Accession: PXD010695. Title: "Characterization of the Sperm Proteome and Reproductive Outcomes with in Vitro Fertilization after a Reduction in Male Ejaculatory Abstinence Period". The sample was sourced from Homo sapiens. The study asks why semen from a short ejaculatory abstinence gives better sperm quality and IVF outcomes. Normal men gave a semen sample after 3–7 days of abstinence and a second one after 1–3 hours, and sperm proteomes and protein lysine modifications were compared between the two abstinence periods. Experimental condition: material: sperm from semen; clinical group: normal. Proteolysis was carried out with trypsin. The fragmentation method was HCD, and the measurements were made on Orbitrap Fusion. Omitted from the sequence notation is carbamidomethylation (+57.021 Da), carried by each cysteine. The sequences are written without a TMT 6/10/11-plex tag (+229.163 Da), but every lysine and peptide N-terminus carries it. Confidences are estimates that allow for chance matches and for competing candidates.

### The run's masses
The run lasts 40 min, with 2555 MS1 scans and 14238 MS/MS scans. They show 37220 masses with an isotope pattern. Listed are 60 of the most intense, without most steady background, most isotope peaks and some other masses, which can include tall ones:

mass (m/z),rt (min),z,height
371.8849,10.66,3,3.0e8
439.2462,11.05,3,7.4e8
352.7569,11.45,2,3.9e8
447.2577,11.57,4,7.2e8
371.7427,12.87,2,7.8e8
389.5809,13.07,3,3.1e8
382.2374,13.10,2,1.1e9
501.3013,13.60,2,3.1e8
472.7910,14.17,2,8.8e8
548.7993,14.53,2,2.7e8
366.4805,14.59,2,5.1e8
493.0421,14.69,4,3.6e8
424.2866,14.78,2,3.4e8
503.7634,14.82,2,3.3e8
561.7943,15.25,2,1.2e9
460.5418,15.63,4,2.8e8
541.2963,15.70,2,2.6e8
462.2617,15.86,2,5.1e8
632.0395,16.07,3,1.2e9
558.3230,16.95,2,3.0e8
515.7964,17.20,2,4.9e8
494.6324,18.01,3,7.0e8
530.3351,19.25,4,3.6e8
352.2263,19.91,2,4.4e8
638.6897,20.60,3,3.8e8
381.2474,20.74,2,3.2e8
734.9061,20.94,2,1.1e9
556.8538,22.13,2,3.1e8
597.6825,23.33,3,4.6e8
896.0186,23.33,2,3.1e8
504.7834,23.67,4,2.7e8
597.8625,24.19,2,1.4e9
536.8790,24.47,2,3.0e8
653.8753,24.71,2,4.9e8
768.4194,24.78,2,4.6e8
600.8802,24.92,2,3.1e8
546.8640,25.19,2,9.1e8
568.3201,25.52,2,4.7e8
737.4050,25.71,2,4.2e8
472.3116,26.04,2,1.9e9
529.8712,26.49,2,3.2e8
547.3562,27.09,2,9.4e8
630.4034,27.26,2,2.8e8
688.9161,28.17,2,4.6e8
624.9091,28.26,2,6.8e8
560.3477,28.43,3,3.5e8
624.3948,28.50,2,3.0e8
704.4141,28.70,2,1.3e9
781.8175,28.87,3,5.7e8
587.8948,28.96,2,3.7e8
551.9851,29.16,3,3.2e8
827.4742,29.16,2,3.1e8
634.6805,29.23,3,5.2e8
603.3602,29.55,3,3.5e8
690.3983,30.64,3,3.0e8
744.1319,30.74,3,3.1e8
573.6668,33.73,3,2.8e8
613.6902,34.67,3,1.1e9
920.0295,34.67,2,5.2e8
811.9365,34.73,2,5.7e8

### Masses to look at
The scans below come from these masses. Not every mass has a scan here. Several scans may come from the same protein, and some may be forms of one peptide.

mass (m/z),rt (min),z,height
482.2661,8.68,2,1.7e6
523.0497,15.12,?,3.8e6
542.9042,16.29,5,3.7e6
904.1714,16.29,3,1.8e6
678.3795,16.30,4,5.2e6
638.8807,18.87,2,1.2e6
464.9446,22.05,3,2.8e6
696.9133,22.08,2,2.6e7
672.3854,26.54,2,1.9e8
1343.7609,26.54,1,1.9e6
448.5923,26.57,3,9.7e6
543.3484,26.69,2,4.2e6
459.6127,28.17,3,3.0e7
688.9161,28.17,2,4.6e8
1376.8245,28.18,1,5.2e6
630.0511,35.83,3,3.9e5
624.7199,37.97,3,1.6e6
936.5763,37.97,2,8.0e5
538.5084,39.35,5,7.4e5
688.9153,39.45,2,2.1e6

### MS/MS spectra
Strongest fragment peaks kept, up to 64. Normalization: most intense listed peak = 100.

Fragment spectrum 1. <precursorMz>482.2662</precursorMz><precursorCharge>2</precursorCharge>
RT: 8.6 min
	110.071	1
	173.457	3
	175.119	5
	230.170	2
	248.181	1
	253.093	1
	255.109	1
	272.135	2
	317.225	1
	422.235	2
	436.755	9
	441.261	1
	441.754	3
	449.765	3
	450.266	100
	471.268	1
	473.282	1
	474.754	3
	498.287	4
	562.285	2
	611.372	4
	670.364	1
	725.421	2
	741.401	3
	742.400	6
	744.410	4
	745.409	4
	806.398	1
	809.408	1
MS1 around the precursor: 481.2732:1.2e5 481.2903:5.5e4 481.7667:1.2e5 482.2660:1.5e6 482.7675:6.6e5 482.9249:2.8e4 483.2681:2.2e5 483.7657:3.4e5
Identified fragments: 175.119 [y1 +R], 473.282 [y4 +AIN], 562.285 [b4], 272.135 [y2-NH3], 498.287 [b4-CH4SO], 611.372 [b5-CH4SO], 450.266 [precursor-CH4SO++], 230.170 [cleaved tag]
Call: GGM[+15.9949]AINR (confidence 0.90)

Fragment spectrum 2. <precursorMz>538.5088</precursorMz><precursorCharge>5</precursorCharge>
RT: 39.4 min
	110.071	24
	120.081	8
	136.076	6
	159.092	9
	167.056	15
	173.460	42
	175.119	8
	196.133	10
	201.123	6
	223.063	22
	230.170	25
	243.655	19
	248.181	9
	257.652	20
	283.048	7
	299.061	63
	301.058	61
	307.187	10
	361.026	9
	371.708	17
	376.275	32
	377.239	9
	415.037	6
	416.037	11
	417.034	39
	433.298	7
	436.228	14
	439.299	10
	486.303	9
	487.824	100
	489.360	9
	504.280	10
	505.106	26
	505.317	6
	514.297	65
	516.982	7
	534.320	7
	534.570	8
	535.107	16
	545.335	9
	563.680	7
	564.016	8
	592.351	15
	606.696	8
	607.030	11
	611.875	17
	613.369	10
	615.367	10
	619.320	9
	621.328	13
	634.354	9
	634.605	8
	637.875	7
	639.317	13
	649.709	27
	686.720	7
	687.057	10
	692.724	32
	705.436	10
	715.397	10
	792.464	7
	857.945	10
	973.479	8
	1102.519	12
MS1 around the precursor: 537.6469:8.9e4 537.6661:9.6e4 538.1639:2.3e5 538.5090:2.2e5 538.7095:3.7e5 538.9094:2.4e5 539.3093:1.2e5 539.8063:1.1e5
Identified fragments: 376.275 [y1 +K], 439.299 [y4++ +SGK], 487.824 [y5++ +P], 545.335 [y6++ +D], 637.875 [y8++ +GQ], 563.680 [y10+++ +GK], 606.696 [y11+++ +E], 649.709 [y12+++ +E], 692.724 [y13+++ +E], 416.037 [y13^5], 377.239 [b1 +F], 514.297 [b2 +H], 257.652 [b2++], 613.369 [b3 +V], 307.187 [b3++], 371.708 [b4++ +E], 436.228 [b5++ +E], 857.945 [b11++], 486.303 [a2], 535.107 [precursor-NH3^5], 110.071 [imm(H)], 120.081 [imm(F)], 230.170 [cleaved tag], 564.016 [y10+++ isotope], 607.030 [y11+++ isotope]
Call: FHVEEEGKGQDPSGKK (confidence 0.99)

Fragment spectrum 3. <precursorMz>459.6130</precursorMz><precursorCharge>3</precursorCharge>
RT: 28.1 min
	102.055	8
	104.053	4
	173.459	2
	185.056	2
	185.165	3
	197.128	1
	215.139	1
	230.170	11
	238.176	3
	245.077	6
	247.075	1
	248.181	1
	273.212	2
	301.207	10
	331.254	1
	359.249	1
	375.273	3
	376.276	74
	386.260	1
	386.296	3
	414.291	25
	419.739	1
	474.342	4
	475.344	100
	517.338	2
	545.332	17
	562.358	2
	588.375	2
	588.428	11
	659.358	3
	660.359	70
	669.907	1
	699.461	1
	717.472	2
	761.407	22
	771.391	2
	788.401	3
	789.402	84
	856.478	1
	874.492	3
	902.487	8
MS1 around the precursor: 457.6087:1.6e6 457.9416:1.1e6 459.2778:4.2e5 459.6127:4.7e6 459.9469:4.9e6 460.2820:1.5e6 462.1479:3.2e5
Identified fragments: 376.276 [y1 +K], 475.344 [y2 +V], 238.176 [y2++], 588.428 [y3 +I], 717.472 [y4 +E], 301.207 [b1 +A], 414.291 [b2 +L], 545.332 [b3 +M], 660.359 [b4 +D], 789.402 [b5 +E], 902.487 [b6 +I], 359.249 [y1-NH3], 699.461 [y4-H2O], 771.391 [b5-H2O], 273.212 [a1], 386.296 [a2], 517.338 [a3], 761.407 [a5], 874.492 [a6], 245.077 [internal DE], 247.075 [internal MD], 102.055 [imm(E)], 104.053 [imm(M)], 230.170 [cleaved tag]
Call: ALMDEIVK (confidence 0.99)

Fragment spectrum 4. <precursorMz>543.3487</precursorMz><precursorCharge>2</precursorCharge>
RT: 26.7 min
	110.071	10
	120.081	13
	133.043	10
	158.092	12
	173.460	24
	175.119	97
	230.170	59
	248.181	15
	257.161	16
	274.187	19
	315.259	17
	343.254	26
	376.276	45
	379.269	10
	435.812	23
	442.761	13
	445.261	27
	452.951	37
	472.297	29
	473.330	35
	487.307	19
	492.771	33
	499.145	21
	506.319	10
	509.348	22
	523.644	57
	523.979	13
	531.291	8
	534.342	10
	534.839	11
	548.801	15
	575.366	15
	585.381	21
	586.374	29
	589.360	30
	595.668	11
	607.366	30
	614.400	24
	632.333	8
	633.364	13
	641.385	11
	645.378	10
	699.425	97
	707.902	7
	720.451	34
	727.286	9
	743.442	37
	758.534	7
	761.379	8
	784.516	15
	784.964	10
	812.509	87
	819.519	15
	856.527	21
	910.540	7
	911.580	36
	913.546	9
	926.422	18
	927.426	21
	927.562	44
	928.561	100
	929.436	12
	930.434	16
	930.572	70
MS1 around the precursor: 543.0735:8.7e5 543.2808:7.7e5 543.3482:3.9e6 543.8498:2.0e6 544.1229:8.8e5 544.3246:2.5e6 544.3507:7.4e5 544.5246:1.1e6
Identified fragments: 175.119 [y1 +R], 274.187 [y2 +V], 614.400 [y5 +LNL], 743.442 [y6 +E], 343.254 [b1 +L], 472.297 [b2 +E], 585.381 [b3 +L], 699.425 [b4 +N], 812.509 [b5 +L], 911.580 [b6 +V], 158.092 [y1-NH3], 257.161 [y2-NH3], 315.259 [a1], 784.516 [a5], 534.342 [precursor-H2O++], 534.839 [precursor-NH3++], 230.170 [cleaved tag]
Call: LELNLVR (confidence 0.99)

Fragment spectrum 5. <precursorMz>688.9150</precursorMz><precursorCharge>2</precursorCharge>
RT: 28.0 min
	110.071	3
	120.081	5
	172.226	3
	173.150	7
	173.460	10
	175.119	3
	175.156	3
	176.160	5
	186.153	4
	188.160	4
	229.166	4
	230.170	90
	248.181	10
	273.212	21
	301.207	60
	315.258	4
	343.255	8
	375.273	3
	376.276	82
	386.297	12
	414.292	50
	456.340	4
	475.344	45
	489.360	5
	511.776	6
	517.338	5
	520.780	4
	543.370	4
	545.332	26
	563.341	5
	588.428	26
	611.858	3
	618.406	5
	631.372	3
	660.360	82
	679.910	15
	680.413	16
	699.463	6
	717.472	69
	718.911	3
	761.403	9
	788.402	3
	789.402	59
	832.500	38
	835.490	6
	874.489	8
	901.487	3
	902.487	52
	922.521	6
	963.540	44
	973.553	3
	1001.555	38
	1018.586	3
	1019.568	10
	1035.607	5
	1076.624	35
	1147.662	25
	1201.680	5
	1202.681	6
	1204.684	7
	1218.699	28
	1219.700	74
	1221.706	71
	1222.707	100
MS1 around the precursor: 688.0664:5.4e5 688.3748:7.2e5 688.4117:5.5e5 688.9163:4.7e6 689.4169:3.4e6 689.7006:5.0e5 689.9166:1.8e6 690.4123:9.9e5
The same neutral mass as scan 3, in a different charge state and at about the same time. Recurring here: scan 3's b3, b4, b5, b6, y1, y2, y3 and y4.
Identified fragments: 376.276 [y1 +K], 475.344 [y2 +V], 588.428 [y3 +I], 717.472 [y4 +E], 832.500 [y5 +D], 963.540 [y6 +M], 1076.624 [y7 +L], 301.207 [b1 +A], 414.292 [b2 +L], 545.332 [b3 +M], 660.360 [b4 +D], 789.402 [b5 +E], 902.487 [b6 +I], 1001.555 [b7 +V], 699.463 [y4-H2O], 273.212 [a1], 386.297 [a2], 517.338 [a3], 761.403 [a5], 874.489 [a6], 679.910 [precursor-H2O++], 230.170 [cleaved tag], 680.413 [precursor-H2O++ isotope]
Call: ALMDEIVK (confidence 0.99)
Likely also present: ILSPFSQK (2+), giving 456.340 [b2], 543.370 [b3], 835.490 [y5], 922.521 [y6], 1035.607 [y7]

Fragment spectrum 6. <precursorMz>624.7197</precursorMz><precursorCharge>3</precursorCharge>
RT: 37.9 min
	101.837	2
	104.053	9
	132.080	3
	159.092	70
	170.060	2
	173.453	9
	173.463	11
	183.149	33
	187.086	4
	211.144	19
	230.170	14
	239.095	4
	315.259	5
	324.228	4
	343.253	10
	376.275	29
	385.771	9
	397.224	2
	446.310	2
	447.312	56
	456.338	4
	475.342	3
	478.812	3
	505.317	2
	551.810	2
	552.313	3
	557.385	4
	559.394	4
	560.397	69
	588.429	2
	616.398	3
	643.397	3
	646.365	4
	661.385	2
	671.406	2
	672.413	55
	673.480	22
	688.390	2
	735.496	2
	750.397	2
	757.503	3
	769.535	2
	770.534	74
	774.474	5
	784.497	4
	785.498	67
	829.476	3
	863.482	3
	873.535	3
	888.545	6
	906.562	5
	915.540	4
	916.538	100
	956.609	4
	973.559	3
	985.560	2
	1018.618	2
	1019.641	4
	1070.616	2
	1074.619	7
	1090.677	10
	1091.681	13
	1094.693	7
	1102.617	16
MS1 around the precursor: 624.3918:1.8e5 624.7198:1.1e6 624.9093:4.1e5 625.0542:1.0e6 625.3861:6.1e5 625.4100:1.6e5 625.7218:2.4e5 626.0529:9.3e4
Identified fragments: 376.275 [y1 +K], 447.312 [y2 +A], 560.397 [y3 +I], 673.480 [y4 +I], 770.534 [y5 +P], 385.771 [y5++], 956.609 [y6 +W], 478.812 [y6++], 343.253 [b1 +I], 456.338 [b2 +L], 557.385 [b3 +T], 672.413 [b4 +D], 785.498 [b5 +I], 916.538 [b6 +M], 1102.617 [b7 +W], 315.259 [a1], 757.503 [a5], 888.545 [a6], 1074.619 [a7], 183.149 [internal PI-CO], 211.144 [internal PI], 324.228 [internal PII], 397.224 [internal WPI], 104.053 [imm(M)], 159.092 [imm(W)], 230.170 [cleaved tag]
Call: ILTDIMWPIIAK (confidence 0.99)
Likely also present: IGNFIVK (2+), giving 475.342 [y2], 588.429 [y3], 661.385 [b4], 735.496 [y4], 774.474 [b5], 873.535 [b6], 906.562 [y6]

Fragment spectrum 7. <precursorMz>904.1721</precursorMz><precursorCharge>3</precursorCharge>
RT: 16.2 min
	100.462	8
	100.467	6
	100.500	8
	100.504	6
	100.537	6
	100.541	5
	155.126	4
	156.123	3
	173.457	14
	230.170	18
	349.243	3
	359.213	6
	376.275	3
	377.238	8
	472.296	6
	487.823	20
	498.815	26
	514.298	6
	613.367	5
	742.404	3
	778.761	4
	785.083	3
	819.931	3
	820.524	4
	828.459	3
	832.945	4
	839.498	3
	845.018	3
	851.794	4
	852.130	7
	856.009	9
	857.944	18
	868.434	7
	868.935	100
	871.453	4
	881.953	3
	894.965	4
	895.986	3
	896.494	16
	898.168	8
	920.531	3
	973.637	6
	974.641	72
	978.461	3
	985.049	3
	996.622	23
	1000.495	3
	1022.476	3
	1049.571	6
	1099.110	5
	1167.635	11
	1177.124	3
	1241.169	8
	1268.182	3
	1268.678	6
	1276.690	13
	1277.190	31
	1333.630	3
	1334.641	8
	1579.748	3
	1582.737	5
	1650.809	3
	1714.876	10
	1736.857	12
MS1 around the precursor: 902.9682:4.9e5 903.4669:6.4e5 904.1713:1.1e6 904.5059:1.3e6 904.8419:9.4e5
Against scan 2, the neutral mass is about 21.99 Da heavier. Recurring here: that scan's b1, b2, b3, y1 and y5++. Moved by the same mass, divided by the ion's charge: scan 2's b11++ to 868.935.
Identified fragments: 376.275 [y1 +K], 974.641 [y5], 487.823 [y5++], 856.009 [y10++], 920.531 [y11++ +E], 985.049 [y12++ +E], 1049.571 [y13++ +E], 1099.110 [y14++ +V], 1167.635 [y15++ +H], 778.761 [y15+++], 377.238 [b1 +F], 514.298 [b2 +H], 613.367 [b3 +V], 742.404 [b4 +E], 871.453 [b5 +E], 1000.495 [b6 +E], 1736.857 [b11], 868.935 [b11++], 349.243 [a1], 898.168 [precursor-H2O+++], 230.170 [cleaved tag]
Call: FHVEEEGKGQDPSGKK with a sodium ion in place of a proton (+21.982 Da) (unlocalised) (confidence 0.90)

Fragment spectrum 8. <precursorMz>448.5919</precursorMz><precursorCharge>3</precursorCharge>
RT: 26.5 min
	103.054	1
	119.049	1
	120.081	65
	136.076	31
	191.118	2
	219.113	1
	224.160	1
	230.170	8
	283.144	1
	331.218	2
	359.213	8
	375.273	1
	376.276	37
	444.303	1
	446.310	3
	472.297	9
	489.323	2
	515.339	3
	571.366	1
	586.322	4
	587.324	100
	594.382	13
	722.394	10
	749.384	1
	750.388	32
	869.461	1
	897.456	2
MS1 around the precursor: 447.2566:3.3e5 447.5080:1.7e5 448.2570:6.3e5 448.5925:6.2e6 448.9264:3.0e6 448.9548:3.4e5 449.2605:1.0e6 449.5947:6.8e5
Identified fragments: 376.276 [y1 +K], 224.160 [y2++ +A], 594.382 [y3 +F], 359.213 [b1 +E], 472.297 [b2 +L], 587.324 [b3 +D], 750.388 [b4 +Y], 897.456 [b5 +F], 331.218 [a1], 444.303 [a2], 722.394 [a4], 869.461 [a5], 191.118 [internal FA-CO], 219.113 [internal FA], 120.081 [imm(F)], 136.076 [imm(Y)], 230.170 [cleaved tag]
Call: ELDYFAK (confidence 0.99)

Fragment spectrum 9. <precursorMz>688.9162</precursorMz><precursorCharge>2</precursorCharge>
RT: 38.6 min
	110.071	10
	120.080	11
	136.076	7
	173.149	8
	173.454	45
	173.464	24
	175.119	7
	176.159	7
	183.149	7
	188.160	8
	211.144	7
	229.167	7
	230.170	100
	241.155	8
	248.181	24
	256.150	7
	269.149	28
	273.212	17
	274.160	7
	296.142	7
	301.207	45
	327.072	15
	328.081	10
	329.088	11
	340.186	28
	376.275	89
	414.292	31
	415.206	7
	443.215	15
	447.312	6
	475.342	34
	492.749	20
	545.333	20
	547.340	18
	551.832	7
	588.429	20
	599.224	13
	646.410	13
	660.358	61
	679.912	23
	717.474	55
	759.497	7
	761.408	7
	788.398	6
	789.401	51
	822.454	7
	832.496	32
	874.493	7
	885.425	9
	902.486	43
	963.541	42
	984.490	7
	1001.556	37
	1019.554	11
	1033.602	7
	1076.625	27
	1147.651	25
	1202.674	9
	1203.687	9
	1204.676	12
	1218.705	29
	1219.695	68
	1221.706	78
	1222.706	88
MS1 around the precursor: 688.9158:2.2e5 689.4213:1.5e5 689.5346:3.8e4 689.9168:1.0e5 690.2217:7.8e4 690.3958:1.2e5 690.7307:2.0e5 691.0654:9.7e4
The same neutral mass as scan 3, in a different charge state, but 11 min later. Recurring here: scan 3's b3, b4, b5, b6, y1, y2, y3 and y4.
Identified fragments: 376.275 [y1 +K], 475.342 [y2 +V], 588.429 [y3 +I], 717.474 [y4 +E], 832.496 [y5 +D], 963.541 [y6 +M], 1076.625 [y7 +L], 301.207 [b1 +A], 414.292 [b2 +L], 545.333 [b3 +M], 660.358 [b4 +D], 789.401 [b5 +E], 902.486 [b6 +I], 1001.556 [b7 +V], 273.212 [a1], 761.408 [a5], 874.493 [a6], 679.912 [precursor-H2O++], 230.170 [cleaved tag]
Call: ALMDEIVK (confidence 0.99)

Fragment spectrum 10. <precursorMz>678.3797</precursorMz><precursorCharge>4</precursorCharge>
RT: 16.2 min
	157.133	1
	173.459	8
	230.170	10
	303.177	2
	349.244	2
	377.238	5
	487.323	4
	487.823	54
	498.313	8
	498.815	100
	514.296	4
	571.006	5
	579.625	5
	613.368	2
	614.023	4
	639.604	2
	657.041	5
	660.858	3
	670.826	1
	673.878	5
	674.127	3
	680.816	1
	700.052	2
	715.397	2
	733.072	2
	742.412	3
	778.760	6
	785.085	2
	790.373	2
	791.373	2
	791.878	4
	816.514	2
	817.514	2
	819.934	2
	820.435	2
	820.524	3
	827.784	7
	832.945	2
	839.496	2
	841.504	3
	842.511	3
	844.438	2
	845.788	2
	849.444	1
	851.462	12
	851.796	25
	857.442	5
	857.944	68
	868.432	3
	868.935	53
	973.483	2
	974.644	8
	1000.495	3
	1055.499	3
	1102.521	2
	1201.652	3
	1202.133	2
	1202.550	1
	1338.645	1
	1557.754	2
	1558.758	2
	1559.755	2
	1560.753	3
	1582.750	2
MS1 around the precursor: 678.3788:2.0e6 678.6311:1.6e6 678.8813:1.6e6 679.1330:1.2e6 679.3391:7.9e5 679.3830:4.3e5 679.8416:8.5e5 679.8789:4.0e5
Identified fragments: 974.644 [y5], 487.823 [y5++], 571.006 [y10+++], 614.023 [y11+++ +E], 657.041 [y12+++ +E], 700.052 [y13+++ +E], 733.072 [y14+++ +V], 778.760 [y15+++ +H], 377.238 [b1 +F], 514.296 [b2 +H], 613.368 [b3 +V], 742.412 [b4 +E], 1000.495 [b6 +EE], 868.935 [b11++], 579.625 [b11+++], 349.244 [a1], 673.878 [precursor-H2O++++], 674.127 [precursor-NH3++++], 230.170 [cleaved tag]
Call: FHVEEEGKGQDPSGKK with a sodium ion in place of a proton (+21.982 Da); the site is not settled (confidence 0.40) / another sequence or form (confidence 0.60)

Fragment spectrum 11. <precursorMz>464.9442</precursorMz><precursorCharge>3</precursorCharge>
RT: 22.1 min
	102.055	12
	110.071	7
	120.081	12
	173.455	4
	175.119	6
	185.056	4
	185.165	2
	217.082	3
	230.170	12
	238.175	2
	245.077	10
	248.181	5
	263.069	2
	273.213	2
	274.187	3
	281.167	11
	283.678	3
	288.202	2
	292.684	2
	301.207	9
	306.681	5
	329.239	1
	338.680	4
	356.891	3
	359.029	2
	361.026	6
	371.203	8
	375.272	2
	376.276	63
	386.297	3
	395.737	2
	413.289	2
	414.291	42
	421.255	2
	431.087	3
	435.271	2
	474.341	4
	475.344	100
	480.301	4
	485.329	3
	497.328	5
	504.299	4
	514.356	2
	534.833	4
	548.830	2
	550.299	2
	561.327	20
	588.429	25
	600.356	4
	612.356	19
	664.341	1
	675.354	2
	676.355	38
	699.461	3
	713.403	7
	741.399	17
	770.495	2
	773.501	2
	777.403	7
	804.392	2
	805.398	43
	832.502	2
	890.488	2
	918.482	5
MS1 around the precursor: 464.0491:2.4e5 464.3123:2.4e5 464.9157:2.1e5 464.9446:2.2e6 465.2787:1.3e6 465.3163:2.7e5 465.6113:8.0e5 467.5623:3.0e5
Relative to scan 9, this peptide measures about 15.99 Da heavier. Recurring here: scan 9's b1, b2, y1, y2, y3 and y5. Moved by the same mass: scan 9's b3 to 561.327, b4 to 676.355, b5 to 805.398, b6 to 918.482.
Identified fragments: 376.276 [y1 +K], 475.344 [y2 +V], 238.175 [y2++], 588.429 [y3 +I], 832.502 [y5 +DE], 301.207 [b1 +A], 414.291 [b2 +L], 561.327 [b3 +M[+15.9949]], 676.355 [b4 +D], 805.398 [b5 +E], 918.482 [b6 +I], 699.461 [y4-H2O], 497.328 [b3-CH4SO], 612.356 [b4-CH4SO], 741.399 [b5-CH4SO], 273.213 [a1], 386.297 [a2], 777.403 [a5], 890.488 [a6], 217.082 [internal DE-CO], 245.077 [internal DE], 263.069 [internal M[+15.9949]D], 102.055 [imm(E)], 230.170 [cleaved tag]
Call: ALM[+15.9949]DEIVK (confidence 0.99)

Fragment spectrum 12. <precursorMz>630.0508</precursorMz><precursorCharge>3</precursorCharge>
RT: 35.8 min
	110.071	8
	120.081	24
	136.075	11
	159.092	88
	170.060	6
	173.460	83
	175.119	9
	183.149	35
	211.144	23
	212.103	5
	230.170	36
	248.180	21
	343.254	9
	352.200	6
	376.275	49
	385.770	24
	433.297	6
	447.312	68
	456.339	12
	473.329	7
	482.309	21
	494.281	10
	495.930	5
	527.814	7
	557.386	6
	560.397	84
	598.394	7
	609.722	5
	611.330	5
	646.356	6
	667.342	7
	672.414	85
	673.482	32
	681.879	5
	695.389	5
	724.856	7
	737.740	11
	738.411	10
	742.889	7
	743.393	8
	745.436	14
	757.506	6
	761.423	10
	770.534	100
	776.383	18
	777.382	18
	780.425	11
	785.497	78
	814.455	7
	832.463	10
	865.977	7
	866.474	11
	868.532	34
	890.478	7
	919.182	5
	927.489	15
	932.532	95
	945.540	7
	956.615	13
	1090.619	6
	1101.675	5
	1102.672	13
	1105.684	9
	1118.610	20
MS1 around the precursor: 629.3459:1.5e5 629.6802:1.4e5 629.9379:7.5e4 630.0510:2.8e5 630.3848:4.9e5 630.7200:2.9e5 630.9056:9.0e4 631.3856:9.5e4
Relative to scan 6, the neutral mass is about 15.99 Da heavier. Recurring here: scan 6's b5, y1, y2, y3, y4, y5, y5++ and y6. Shifted by that mass: that scan's b6 to 932.532, b7 to 1118.610.
Identified fragments: 376.275 [y1 +K], 447.312 [y2 +A], 560.397 [y3 +I], 673.482 [y4 +I], 770.534 [y5 +P], 385.770 [y5++], 956.615 [y6 +W], 343.254 [b1 +I], 456.339 [b2 +L], 557.386 [b3 +T], 672.414 [b4 +D], 785.497 [b5 +I], 932.532 [b6 +M[+15.9949]], 1118.610 [b7 +W], 868.532 [b6-CH4SO], 757.506 [a5], 1090.619 [a7], 183.149 [internal PI-CO], 211.144 [internal PI], 159.092 [imm(W)], 230.170 [cleaved tag]
Call: ILTDIM[+15.9949]WPIIAK (confidence 0.99)

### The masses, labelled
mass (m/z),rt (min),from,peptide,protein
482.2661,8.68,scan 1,GGM[+15.9949]AINR,COASY
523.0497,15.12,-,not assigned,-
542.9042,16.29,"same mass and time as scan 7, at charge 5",FHVEEEGKGQDPSGKK + a sodium ion in place of a proton (+21.982 Da) (site open),PGK2
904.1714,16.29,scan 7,FHVEEEGKGQDPSGKK + a sodium ion in place of a proton (+21.982 Da) (site open),PGK2
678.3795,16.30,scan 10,FHVEEEGKGQDPSGKK with a sodium ion in place of a proton (+21.982 Da); the site is not settled (only a guess),"PGK2, if the peptide is right"
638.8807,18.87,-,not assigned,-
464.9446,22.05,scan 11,ALM[+15.9949]DEIVK,PGK2
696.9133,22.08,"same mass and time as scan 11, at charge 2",ALM[+15.9949]DEIVK,PGK2
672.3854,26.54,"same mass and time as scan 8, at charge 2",ELDYFAK,PGK2
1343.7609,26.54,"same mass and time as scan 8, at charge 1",ELDYFAK,PGK2
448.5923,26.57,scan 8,ELDYFAK,PGK2
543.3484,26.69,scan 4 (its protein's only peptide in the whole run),LELNLVR,USE1 (rests on one peptide)
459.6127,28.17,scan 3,ALMDEIVK,PGK2
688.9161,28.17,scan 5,ALMDEIVK,PGK2
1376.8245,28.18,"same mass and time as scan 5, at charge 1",ALMDEIVK,PGK2
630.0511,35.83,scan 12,ILTDIM[+15.9949]WPIIAK,COASY
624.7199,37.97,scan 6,ILTDIMWPIIAK,COASY
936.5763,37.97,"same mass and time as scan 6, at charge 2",ILTDIMWPIIAK,COASY
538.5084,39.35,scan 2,FHVEEEGKGQDPSGKK,PGK2
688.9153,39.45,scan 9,ALMDEIVK,PGK2

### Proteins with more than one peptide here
- Scans 1, 6 and 12: 2 peptides of Bifunctional coenzyme A synthase (COASY, Q13057). These scans cover residues 294-300 and 439-450 of its 564 residues.
- Scans 2, 3, 5, 7, 8, 9 and 11: 3 peptides of Phosphoglycerate kinase 2 (PGK2, P07205). These scans cover residues 124-139, 193-199 and 354-361 of its 417 residues. Scan 10 may belong here too.